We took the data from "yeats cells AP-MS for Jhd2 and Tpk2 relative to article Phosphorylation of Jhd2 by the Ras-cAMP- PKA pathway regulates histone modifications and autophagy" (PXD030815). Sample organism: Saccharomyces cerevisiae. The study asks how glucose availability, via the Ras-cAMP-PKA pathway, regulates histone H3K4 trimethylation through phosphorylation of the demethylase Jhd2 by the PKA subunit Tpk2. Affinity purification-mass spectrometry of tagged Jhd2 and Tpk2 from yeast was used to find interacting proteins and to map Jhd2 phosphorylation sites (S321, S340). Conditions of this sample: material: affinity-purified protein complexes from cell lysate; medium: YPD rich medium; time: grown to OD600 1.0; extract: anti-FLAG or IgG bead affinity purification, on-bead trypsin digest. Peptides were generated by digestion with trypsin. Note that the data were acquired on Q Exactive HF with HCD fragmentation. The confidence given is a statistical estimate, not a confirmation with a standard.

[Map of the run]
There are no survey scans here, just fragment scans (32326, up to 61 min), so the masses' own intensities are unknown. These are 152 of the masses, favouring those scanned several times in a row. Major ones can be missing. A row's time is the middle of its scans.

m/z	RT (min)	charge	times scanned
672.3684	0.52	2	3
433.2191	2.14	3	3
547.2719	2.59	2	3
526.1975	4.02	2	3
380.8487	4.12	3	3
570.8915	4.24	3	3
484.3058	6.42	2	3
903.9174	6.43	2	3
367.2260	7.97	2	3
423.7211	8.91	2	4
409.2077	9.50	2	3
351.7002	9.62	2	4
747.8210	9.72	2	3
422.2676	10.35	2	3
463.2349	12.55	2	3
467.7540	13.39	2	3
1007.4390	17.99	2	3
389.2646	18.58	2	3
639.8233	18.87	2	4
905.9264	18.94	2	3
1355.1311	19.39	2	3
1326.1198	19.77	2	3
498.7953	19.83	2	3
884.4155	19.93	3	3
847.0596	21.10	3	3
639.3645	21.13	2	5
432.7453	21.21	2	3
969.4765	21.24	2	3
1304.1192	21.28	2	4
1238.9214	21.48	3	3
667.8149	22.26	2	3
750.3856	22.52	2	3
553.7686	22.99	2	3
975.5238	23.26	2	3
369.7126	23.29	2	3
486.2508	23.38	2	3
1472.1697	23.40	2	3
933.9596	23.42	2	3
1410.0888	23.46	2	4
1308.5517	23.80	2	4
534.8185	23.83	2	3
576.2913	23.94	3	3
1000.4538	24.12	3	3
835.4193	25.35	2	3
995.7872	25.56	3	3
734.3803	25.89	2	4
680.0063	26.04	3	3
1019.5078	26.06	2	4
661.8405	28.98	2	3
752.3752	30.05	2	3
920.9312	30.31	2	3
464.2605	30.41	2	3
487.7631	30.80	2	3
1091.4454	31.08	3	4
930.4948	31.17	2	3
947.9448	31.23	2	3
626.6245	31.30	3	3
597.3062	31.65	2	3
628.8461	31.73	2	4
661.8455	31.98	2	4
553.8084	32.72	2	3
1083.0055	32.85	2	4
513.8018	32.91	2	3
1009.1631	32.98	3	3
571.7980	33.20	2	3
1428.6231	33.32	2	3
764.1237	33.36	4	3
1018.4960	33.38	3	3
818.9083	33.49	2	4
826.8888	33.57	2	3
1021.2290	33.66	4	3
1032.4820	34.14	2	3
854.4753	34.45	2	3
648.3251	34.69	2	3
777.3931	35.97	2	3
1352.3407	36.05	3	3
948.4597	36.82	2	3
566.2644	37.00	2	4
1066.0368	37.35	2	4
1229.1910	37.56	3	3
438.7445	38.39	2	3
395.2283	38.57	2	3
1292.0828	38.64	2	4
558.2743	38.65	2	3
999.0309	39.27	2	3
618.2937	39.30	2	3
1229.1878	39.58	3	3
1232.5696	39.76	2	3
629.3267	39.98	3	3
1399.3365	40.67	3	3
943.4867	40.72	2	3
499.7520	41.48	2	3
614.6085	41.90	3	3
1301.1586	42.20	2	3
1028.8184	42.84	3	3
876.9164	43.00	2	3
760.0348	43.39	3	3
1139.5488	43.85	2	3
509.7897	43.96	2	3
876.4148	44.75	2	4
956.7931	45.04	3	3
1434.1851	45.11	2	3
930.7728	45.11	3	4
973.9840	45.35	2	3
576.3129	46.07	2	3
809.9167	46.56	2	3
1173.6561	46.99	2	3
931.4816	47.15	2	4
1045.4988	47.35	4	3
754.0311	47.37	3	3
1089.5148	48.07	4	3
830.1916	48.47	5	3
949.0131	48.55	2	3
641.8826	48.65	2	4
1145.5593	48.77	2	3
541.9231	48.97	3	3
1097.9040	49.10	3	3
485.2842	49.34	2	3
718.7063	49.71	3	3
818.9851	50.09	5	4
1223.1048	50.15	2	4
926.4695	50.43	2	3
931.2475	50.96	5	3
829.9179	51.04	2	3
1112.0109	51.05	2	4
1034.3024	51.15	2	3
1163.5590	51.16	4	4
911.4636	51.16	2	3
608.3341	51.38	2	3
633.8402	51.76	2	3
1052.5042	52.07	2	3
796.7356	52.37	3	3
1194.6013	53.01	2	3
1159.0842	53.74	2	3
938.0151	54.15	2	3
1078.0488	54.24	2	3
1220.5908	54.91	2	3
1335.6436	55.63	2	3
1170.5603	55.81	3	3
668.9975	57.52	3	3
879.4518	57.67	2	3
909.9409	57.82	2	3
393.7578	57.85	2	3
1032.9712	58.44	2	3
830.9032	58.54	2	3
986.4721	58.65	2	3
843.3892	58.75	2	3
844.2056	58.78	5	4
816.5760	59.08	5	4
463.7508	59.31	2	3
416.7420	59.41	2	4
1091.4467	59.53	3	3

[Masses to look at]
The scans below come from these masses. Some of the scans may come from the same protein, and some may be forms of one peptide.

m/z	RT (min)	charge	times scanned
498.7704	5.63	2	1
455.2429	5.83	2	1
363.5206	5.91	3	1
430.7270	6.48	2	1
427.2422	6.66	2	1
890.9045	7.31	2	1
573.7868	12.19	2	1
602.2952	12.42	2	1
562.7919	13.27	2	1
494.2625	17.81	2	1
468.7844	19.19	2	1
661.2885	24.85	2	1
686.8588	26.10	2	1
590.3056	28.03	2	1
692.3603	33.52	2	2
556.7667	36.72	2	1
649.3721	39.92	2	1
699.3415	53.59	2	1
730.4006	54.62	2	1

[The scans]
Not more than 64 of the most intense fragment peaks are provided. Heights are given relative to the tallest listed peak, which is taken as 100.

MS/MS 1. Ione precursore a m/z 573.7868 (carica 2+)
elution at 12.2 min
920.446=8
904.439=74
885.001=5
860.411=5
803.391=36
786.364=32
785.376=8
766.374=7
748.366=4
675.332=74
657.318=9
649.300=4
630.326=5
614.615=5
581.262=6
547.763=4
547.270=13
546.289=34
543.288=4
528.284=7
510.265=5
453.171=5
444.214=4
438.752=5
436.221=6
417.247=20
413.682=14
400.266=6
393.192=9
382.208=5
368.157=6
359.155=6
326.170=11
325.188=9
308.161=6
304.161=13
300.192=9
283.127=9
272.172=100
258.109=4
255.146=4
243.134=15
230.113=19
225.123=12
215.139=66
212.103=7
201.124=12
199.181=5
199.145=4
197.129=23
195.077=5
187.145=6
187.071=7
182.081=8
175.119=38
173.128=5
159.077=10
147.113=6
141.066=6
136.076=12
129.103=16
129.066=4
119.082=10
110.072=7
Hits:
1. ELTQEELER: 0.99
Source protein: Small ribosomal subunit protein uS13A (RPS18A, P0CX55)
Peak identities: y1 175.119, internal-TQ-H2O 212.103, a2 215.139, b2-H2O 225.123, internal-TQ 230.113, b2 243.134, internal-QE 258.109, y2 304.161, b3-H2O 326.170, internal-TQE 359.155, y6-H2O^2 393.192, y3 417.247, y7-NH3^2 444.214, y4-H2O 528.284, y4 546.289, y5-H2O 657.318, y5 675.332, y6-H2O 785.376, y6-NH3 786.364, y6 803.391, y7 904.439

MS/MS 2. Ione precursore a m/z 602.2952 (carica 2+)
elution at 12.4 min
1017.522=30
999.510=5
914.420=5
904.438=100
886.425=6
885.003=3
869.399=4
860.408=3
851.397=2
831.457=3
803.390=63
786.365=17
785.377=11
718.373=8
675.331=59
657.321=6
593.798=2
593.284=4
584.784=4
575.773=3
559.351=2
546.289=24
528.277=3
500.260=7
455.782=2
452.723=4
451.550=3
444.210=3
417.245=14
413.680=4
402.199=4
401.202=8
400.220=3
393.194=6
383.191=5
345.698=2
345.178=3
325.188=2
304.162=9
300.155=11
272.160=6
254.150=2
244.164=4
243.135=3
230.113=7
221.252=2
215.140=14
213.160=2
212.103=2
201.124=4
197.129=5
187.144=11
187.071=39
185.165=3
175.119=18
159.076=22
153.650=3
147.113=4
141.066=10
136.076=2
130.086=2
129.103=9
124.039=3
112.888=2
Against scan 1, the neutral mass is about 57.02 Da heavier. Recurring here: scan 1's y1, y2, y3, y4, y5, y6 and y7. Moved by the same mass: scan 1's b2 to 300.155 (b3 here).
Hits:
1. GELTQEELER: 0.99
Source protein: Small ribosomal subunit protein uS13A (RPS18A, P0CX55)
Peak identities: a2 159.076, y1 175.119, b2 187.071, internal-LT-CO 187.144, internal-LT-H2O 197.129, internal-TQ-H2O 212.103, internal-LT 215.140, internal-TQ 230.113, internal-EL 243.135, a3 272.160, b3 300.155, y2 304.162, b4-H2O 383.191, y6-H2O^2 393.194, y3-NH3 400.220, b4 401.202, y6^2 402.199, y3 417.245, y7-NH3^2 444.210, y7^2 452.723, y8-H2O^2 500.260, y4-H2O 528.277, y4 546.289, y5-H2O 657.321, y5 675.331, y6-H2O 785.377, y6-NH3 786.365, y6 803.390, y7-H2O 886.425, y7 904.438, y8-H2O 999.510, y8 1017.522

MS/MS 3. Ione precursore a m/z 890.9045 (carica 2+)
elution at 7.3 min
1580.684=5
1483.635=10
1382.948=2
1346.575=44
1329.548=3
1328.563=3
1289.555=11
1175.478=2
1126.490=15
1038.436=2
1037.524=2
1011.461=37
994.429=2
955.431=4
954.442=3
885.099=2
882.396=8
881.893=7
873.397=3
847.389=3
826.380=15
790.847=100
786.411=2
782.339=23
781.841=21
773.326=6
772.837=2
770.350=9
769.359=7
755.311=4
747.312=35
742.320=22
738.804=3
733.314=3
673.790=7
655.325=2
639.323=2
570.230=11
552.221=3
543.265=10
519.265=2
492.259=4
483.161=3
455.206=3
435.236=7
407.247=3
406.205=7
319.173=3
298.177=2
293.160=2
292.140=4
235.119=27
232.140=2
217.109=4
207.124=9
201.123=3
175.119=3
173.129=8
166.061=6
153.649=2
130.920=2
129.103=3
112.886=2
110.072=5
Hits:
1. SLPHGYDGQGPEHSSGR: 0.99
Source protein: 2-oxoglutarate dehydrogenase, mitochondrial (KGD1, P20967)
Peak identities: imm. H 110.072, a2 173.129, y1 175.119, b2 201.123, internal-PH-CO 207.124, y2 232.140, internal-PH 235.119, internal-PHG 292.140, b3 298.177, y3 319.173, y4 406.205, b4 435.236, internal-PHGY 455.206, b5 492.259, y5 543.265, internal-PHGYD 570.230, b6 655.325, y13^2 673.790, y14-H2O^2 733.314, y14^2 742.320, y7 769.359, b7 770.350, y15-H2O^2 781.841, y15-NH3^2 782.339, y15^2 790.847, y8 826.380, y16^2 847.389, p-H2O^2 881.893, p-NH3^2 882.396, y9 954.442, b9 955.431, y10 1011.461, y11 1126.490, y12 1289.555, y13-H2O 1328.563, y13-NH3 1329.548, y13 1346.575, y14 1483.635, y15 1580.684

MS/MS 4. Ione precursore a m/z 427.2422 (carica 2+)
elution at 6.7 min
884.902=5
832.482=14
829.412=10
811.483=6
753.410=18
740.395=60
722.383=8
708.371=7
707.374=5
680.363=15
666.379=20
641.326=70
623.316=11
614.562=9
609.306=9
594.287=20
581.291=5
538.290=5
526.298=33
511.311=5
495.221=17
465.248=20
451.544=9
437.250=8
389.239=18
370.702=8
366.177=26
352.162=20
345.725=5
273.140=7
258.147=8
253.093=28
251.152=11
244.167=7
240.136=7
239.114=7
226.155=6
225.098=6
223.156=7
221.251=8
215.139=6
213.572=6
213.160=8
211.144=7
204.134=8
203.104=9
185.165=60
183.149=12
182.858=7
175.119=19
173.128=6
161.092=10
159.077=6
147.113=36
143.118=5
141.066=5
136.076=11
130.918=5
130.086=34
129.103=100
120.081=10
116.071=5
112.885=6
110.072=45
Hits:
1. IVDHLEK: 0.98
Source protein: 2-oxoglutarate dehydrogenase, mitochondrial (KGD1, P20967)
Peak identities: imm. H 110.072, y1-H2O 129.103, y1-NH3 130.086, y1 147.113, a2 185.165, b2 213.160, internal-HL-CO 223.156, internal-DH-CO 225.098, internal-HL 251.152, internal-DH 253.093, y2-H2O 258.147, internal-VDH 352.162, internal-DHL 366.177, y6^2 370.702, y3 389.239, a4 437.250, b4 465.248, internal-DHLE 495.221, y4 526.298, y5-H2O 623.316, y5 641.326, b6 707.374, y6-H2O 722.383, y6 740.395

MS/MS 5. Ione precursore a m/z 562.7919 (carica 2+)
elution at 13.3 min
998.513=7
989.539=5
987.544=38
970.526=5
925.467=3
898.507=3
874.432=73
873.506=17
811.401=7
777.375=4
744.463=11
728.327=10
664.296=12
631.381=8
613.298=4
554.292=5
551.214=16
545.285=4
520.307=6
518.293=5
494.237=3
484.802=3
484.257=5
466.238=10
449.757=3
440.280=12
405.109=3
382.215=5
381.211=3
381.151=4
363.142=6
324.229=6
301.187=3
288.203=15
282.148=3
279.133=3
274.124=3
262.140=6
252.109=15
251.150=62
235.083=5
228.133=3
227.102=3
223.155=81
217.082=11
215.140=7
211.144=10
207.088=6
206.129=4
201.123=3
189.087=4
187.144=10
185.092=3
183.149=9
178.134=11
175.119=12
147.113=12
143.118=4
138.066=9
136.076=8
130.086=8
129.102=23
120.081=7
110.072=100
Hits:
1. HLPLLC(cam)EDK: 0.99
Source protein: 13 kDa ribonucleoprotein-associated protein (SNU13, P39990)
Peak identities: imm. H 110.072, y1-H2O 129.102, y1-NH3 130.086, y1 147.113, internal-LP-CO 183.149, internal-LP 211.144, a2 223.155, b2 251.150, y2 262.140, internal-LC(cam) 274.124, internal-LPL 324.229, internal-C(cam)ED 405.109, internal-PLLC(cam) 484.257, y4 551.214, internal-PLLC(cam)E 613.298, y5 664.296, internal-PLLC(cam)ED 728.327, y6 777.375, y7 874.432

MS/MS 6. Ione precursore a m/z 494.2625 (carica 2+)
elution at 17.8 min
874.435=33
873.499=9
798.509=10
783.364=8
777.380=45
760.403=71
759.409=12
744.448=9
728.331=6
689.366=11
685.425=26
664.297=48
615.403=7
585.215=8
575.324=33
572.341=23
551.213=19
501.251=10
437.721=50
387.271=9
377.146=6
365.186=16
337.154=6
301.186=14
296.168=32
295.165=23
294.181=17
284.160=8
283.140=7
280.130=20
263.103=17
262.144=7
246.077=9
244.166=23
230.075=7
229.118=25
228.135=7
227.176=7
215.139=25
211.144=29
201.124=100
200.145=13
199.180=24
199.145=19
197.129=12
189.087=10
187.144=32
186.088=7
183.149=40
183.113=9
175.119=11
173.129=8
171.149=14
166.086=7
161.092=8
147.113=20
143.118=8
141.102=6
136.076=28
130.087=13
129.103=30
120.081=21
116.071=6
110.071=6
Relative to scan 5, this peptide measures about 137.06 Da lighter. Shared peaks include scan 5's y1, y4, y5, y6 and y7.
Hits:
1. LPLLC(cam)EDK: 0.99
Source protein: 13 kDa ribonucleoprotein-associated protein (SNU13, P39990)
Peak identities: y1-H2O 129.103, y1-NH3 130.087, y1 147.113, a2 183.149, b2 211.144, y7^2 437.721, y4 551.213, y5 664.297, internal-PLLC(cam)ED 728.331, y6 777.380, y7 874.435

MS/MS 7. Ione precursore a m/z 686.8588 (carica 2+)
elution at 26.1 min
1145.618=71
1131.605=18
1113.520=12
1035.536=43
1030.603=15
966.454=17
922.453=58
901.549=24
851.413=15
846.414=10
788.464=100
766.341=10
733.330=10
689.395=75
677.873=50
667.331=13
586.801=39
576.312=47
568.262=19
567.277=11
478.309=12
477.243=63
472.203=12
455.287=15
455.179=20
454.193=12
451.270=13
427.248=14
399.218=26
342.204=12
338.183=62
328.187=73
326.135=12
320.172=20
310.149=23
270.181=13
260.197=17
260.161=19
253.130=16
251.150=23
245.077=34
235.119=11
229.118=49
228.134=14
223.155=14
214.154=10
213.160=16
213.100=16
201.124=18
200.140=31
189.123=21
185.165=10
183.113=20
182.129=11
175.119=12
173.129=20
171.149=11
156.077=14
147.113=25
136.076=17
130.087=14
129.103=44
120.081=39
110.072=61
Hits:
1. SLHLAEEDAFLK: 0.99
Source protein: 2-oxoglutarate dehydrogenase, mitochondrial (KGD1, P20967)
Peak identities: imm. H 110.072, imm. F 120.081, y1-H2O 129.103, y1-NH3 130.087, y1 147.113, a2 173.129, b2-H2O 183.113, b2 201.124, y2 260.197, b3-H2O 320.172, b3 338.183, b4 451.270, y10^2 586.801, y7 851.413, y8 922.453, b9 966.454, y9 1035.536, b10 1113.520

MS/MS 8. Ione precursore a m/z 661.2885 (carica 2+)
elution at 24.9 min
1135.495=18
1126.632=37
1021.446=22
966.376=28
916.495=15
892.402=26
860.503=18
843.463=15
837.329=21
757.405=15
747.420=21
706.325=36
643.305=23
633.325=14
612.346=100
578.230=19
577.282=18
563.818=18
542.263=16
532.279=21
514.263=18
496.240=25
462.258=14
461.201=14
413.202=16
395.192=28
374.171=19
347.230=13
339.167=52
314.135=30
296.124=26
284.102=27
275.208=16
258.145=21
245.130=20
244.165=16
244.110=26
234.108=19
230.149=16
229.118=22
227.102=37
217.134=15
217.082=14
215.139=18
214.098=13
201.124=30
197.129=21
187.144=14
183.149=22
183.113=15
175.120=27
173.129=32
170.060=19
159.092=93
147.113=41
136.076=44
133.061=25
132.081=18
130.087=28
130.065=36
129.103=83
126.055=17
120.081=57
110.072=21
Hits:
1. WNEWEDDSIK: 0.99
Source protein: Nuclear cap-binding protein complex subunit 1 (STO1, P34160)
Peak identities: y1-H2O 129.103, y1-NH3 130.087, y1 147.113, imm. W 159.092, b2-NH3 284.102, y3 347.230, y4 462.258, y5 577.282, y6 706.325, y7 892.402, y8 1021.446, y9 1135.495

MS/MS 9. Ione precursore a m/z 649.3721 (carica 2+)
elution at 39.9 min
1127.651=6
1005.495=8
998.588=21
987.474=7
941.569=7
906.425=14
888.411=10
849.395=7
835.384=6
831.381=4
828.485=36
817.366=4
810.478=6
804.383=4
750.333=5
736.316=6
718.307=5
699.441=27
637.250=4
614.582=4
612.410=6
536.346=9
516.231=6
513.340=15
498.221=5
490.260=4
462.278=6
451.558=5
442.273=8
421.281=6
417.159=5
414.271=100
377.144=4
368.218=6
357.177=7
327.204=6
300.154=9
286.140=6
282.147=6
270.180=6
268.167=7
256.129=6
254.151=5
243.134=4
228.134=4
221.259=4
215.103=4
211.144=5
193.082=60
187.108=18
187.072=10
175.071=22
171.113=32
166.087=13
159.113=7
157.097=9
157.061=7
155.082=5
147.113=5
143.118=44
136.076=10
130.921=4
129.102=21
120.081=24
Hits:
1. GLEGLESVVPGIK: 0.99
Source protein: 2-oxoglutarate dehydrogenase, mitochondrial (KGD1, P20967)
Peak identities: y1-H2O 129.102, a2 143.118, y1 147.113, internal-PG 155.082, internal-SV-CO 159.113, b2 171.113, internal-EG 187.072, internal-SV 187.108, internal-LE 243.134, internal-VPG 254.151, internal-PGI 268.167, b3-H2O 282.147, b3 300.154, b4 357.177, y4 414.271, y9-H2O^2 462.278, y5 513.340, y6 612.410, y7 699.441, y8-H2O 810.478, y8 828.485, y9 941.569, y10 998.588

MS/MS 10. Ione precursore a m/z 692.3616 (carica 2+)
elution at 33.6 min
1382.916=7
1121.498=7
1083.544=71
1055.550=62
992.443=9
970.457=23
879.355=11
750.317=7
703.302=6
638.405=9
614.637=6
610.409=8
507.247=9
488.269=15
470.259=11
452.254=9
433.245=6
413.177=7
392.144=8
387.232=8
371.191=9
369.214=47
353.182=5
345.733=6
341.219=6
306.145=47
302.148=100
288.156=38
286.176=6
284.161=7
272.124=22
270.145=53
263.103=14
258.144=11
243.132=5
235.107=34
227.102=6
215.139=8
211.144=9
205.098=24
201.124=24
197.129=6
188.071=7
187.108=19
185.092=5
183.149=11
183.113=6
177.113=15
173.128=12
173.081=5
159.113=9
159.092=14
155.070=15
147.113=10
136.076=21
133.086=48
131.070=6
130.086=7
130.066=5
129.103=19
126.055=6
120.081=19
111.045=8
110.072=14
Hits: no peptide assigned

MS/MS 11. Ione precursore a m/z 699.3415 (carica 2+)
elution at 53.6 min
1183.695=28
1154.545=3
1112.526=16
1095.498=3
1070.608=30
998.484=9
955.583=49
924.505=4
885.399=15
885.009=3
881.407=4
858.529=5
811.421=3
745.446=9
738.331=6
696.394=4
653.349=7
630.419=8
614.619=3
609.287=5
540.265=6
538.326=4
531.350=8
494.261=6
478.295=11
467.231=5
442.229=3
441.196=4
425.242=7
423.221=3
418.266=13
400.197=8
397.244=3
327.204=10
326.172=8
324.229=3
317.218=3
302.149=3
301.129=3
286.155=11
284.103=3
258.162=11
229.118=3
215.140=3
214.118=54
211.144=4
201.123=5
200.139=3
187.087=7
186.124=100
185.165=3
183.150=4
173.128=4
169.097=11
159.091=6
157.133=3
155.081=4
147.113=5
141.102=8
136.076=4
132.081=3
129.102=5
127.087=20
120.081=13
Hits:
1. VWNLFEDAFEK: 0.99
Source protein: 2-oxoglutarate dehydrogenase, mitochondrial (KGD1, P20967)
Peak identities: imm. F 120.081, y1-H2O 129.102, y1 147.113, imm. W 159.091, a2 258.162, b2 286.155, b3 400.197, y3 423.221, y4 494.261, y5 609.287, y6 738.331, y7 885.399, y8 998.484, y9-NH3 1095.498, y9 1112.526

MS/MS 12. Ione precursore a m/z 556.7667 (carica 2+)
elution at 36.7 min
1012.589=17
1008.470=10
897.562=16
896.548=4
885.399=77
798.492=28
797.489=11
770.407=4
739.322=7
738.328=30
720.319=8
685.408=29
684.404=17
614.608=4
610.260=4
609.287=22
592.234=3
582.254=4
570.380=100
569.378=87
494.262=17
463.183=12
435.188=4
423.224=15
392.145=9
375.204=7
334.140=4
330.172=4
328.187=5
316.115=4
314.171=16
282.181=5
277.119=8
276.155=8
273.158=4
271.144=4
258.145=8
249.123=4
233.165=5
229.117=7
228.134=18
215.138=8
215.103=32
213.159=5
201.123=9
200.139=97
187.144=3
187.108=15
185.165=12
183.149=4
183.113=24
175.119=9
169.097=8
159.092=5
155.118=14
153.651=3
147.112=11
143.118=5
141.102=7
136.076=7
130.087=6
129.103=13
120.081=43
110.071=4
Against scan 11, the neutral mass is about 285.15 Da lighter. Shared peaks include scan 11's y1, y3, y4, y5, y6 and y7.
Hits:
1. NLFEDAFEK: 0.99
Source protein: 2-oxoglutarate dehydrogenase, mitochondrial (KGD1, P20967)
Peak identities: imm. F 120.081, y1-H2O 129.103, y1-NH3 130.087, y1 147.112, a2 200.139, b2 228.134, y2-H2O 258.145, y2 276.155, internal-EDA 316.115, internal-DAF 334.140, b3 375.204, internal-FED 392.145, y3 423.224, internal-FEDA 463.183, y4 494.262, y5 609.287, y6-H2O 720.319, y6 738.328, y7 885.399

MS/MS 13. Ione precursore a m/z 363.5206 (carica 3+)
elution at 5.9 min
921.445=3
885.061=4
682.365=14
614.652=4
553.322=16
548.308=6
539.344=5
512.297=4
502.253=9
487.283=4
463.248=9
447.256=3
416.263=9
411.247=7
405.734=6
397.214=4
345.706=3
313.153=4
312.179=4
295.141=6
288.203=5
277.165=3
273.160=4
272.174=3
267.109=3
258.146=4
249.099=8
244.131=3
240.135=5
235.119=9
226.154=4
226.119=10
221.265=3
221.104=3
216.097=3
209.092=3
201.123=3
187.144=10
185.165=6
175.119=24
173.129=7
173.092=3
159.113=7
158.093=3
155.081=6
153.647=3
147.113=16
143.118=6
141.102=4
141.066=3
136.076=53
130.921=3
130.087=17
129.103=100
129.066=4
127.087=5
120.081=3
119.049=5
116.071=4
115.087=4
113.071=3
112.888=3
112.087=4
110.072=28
Hits:
1. YDKEHQIR: 0.99
Source protein: Phosphomannomutase (SEC53, P07283)
Peak identities: imm. H 110.072, imm. R-NH3 112.087, imm. Y 136.076, y1-NH3 158.093, y1 175.119, y4^2 277.165, y2 288.203, y6^2 405.734, y3 416.263, y7^2 463.248, y4 553.322, y5 682.365

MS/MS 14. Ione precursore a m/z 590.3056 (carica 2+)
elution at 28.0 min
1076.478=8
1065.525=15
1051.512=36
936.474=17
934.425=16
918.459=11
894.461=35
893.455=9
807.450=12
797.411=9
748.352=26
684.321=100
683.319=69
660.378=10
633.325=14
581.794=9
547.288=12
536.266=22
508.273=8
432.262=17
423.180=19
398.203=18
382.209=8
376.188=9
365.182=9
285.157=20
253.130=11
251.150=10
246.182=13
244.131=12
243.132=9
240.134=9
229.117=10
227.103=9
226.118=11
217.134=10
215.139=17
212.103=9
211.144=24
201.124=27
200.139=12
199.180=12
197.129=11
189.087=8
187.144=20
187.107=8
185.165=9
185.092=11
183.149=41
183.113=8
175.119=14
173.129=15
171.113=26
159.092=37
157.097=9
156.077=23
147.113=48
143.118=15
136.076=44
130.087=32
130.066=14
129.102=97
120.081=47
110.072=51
Hits:
1. KDEFIDWVK: 0.99
Source protein: IMP-specific 5'-nucleotidase 1 (ISN1, Q99312)
Peak identities: imm. F 120.081, y1-H2O 129.102, y1-NH3 130.087, y1 147.113, imm. W 159.092, b2-H2O 226.118, b2-NH3 227.103, b2 244.131, y2 246.182, internal-FID 376.188, y3 432.262, y4 547.288, p-NH3^2 581.794, b5 633.325, y5 660.378, b6 748.352, y6 807.450, b7 934.425, y7 936.474, y8 1051.512

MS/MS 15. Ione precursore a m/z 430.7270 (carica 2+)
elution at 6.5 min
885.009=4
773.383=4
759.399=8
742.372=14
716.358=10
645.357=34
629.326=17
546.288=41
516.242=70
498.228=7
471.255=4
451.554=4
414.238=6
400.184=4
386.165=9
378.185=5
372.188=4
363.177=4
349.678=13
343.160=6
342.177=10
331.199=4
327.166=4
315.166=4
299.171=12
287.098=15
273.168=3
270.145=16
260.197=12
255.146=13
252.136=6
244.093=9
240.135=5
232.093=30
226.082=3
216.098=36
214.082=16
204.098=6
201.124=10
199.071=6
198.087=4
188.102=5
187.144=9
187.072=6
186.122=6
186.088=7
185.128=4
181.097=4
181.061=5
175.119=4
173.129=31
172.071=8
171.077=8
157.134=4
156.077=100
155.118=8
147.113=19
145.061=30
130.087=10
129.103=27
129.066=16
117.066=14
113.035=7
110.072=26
Hits:
1. TNVDGNIK: 0.99
Source protein: Small ribosomal subunit protein uS13A (RPS18A, P0CX55)
Peak identities: y1-H2O 129.103, y1-NH3 130.087, y1 147.113, a2 188.102, b2-H2O 198.087, b2-NH3 199.071, b2 216.098, y2 260.197, internal-DGN 287.098, b3 315.166, internal-NVDG 386.165, internal-DGNI 400.184, y4-NH3 414.238, y5 546.288, y6 645.357, y7-NH3 742.372, y7 759.399

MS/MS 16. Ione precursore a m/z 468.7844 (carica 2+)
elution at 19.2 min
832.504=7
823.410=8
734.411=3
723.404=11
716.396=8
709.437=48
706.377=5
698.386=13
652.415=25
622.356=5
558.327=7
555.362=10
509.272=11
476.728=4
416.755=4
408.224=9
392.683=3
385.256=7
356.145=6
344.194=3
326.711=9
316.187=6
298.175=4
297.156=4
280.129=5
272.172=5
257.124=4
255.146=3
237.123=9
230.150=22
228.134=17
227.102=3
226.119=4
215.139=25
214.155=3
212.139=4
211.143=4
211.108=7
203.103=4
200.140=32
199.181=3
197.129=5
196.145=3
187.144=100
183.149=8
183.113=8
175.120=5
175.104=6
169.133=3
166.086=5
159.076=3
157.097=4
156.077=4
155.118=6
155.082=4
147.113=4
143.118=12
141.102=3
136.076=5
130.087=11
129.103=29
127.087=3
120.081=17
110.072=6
Hits:
1. NLGPGILPR: 0.99
Source protein: 2-oxoglutarate dehydrogenase, mitochondrial (KGD1, P20967)
Peak identities: y1 175.120, a2 200.140, b2-NH3 211.108, b2 228.134, y2-NH3 255.146, y2 272.172, y6^2 326.711, y3 385.256, y5 555.362, y6 652.415, y7 709.437

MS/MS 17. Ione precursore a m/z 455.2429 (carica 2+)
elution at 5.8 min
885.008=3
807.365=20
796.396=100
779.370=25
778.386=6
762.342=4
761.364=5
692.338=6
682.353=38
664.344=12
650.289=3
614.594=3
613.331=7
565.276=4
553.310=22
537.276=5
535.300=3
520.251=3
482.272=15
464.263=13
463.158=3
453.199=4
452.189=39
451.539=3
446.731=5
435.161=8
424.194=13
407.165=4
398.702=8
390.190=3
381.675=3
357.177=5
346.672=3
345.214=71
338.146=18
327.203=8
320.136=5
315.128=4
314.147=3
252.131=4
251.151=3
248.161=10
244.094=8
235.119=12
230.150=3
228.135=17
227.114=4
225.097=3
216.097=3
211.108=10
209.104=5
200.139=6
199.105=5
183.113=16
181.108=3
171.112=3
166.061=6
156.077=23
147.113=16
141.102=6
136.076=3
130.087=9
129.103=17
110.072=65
Hits:
1. INEAHPTK: 0.99
Source protein: Large ribosomal subunit protein eL20A (RPL20A, P0CX23)
Peak identities: imm. H 110.072, y1-H2O 129.103, y1-NH3 130.087, y1 147.113, internal-AH-CO 181.108, a2 200.139, internal-AH 209.104, b2-NH3 211.108, internal-NE-CO 216.097, b2 228.135, y2-H2O 230.150, internal-HP 235.119, internal-NE 244.094, y2 248.161, internal-NEA 315.128, internal-EAH-H2O 320.136, y3-H2O 327.203, internal-EAH 338.146, y3 345.214, b3 357.177, y7-NH3^2 390.190, y7^2 398.702, p-NH3^2 446.731, internal-NEAH 452.189, y4-H2O 464.263, y4 482.272, y5-H2O 535.300, a5 537.276, y5 553.310, b5 565.276, y6-H2O 664.344, y6 682.353, y7-H2O 778.386, y7-NH3 779.370, y7 796.396

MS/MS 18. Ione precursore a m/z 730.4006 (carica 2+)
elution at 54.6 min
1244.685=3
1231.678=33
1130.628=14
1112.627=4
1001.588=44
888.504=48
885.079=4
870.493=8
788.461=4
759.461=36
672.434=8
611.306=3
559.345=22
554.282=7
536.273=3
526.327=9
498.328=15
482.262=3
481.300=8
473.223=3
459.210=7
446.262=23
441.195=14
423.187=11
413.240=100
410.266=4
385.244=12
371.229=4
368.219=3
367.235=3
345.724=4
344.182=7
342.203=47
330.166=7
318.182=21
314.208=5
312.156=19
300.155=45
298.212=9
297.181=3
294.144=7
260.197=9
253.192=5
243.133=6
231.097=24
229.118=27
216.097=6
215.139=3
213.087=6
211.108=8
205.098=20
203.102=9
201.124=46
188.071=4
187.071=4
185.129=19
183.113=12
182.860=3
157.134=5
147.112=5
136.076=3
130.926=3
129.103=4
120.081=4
Hits:
1. EVTELESILGELK: 0.99
Source protein: Nuclear cap-binding protein complex subunit 1 (STO1, P34160)
Peak identities: y1-H2O 129.103, y1 147.112, internal-GE 187.071, a2 201.124, internal-TE-CO 203.102, b2-H2O 211.108, internal-TE-H2O 213.087, internal-EL-CO 215.139, b2 229.118, internal-TE 231.097, internal-EL 243.133, y2 260.197, internal-LGE 300.155, b3-H2O 312.156, internal-SIL 314.208, b3 330.166, internal-TEL 344.182, y3-H2O 371.229, internal-ILGE 413.240, b4-H2O 441.195, y4 446.262, b4 459.210, internal-TELE 473.223, b5-H2O 554.282, y5 559.345, y6 672.434, y7 759.461, y8-H2O 870.493, y8 888.504, y9 1001.588, y10-H2O 1112.627, y10 1130.628, y11 1231.678

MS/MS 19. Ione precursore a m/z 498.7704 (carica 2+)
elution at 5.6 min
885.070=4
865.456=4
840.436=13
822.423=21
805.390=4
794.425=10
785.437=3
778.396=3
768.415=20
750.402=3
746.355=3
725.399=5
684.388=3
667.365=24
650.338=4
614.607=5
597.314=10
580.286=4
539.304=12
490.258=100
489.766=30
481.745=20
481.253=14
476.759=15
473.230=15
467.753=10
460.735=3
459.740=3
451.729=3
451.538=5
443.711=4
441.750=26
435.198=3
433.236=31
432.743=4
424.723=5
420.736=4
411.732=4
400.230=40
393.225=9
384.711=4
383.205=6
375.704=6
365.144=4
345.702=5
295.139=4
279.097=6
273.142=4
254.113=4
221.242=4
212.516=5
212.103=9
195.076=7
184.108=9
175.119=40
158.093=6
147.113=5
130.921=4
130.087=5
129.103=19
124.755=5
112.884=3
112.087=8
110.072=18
Hits:
1. NPTQRPQR: 0.99
Source protein: Small ribosomal subunit protein eS10A (RPS10A, Q08745)
Peak identities: imm. R-NH3 112.087, y1-NH3 158.093, y1 175.119, a2 184.108, b2-NH3 195.076, b2 212.103, b3-H2O 295.139, y3-NH3 383.205, y6-NH3^2 384.711, y6^2 393.225, y3 400.230, y7-H2O^2 432.743, y7-NH3^2 433.236, y7^2 441.750, p-H2O^2 489.766, p-NH3^2 490.258, y4-NH3 539.304, b5-NH3 580.286, b5 597.314, y5-NH3 667.365, y5 684.388, y6-NH3 768.415, y6 785.437, a7 794.425, b7-NH3 805.390, b7 822.423, y7-NH3 865.456

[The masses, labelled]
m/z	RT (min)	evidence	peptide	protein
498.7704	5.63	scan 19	NPTQRPQR	RPS10A
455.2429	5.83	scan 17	INEAHPTK	RPL20A
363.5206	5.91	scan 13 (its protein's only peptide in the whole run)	YDKEHQIR	SEC53 (rests on one peptide)
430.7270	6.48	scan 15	TNVDGNIK	RPS18A
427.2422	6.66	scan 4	IVDHLEK	KGD1
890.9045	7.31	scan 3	SLPHGYDGQGPEHSSGR	KGD1
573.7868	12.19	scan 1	ELTQEELER	RPS18A
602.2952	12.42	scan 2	GELTQEELER	RPS18A
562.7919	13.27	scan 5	HLPLLC(cam)EDK	SNU13
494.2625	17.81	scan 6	LPLLC(cam)EDK	SNU13
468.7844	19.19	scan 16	NLGPGILPR	KGD1
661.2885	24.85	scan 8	WNEWEDDSIK	STO1
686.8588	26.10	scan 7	SLHLAEEDAFLK	KGD1
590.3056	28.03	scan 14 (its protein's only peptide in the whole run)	KDEFIDWVK	ISN1 (rests on one peptide)
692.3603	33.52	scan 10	no label	-
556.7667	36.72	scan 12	NLFEDAFEK	KGD1
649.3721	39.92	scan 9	GLEGLESVVPGIK	KGD1
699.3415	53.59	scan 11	VWNLFEDAFEK	KGD1
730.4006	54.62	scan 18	EVTELESILGELK	STO1

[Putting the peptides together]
- Scans 1, 2 and 15: 3 peptides of Small ribosomal subunit protein uS13A (RPS18A, P0CX55). These scans cover residues 20-27 and 59-68 of its 146 residues.
- Scans 3, 4, 7, 9, 11, 12 and 16: 7 peptides of 2-oxoglutarate dehydrogenase, mitochondrial (KGD1, P20967). These scans cover residues 178-186, 200-206, 273-285, 557-567, 772-788 and 997-1008 of its 1014 residues.
- Scans 5 and 6: 2 peptides of 13 kDa ribonucleoprotein-associated protein (SNU13, P39990). These scans cover residues 66-74 of its 126 residues.
- Scans 8 and 18: 2 peptides of Nuclear cap-binding protein complex subunit 1 (STO1, P34160). These scans cover residues 497-506 and 609-621 of its 861 residues.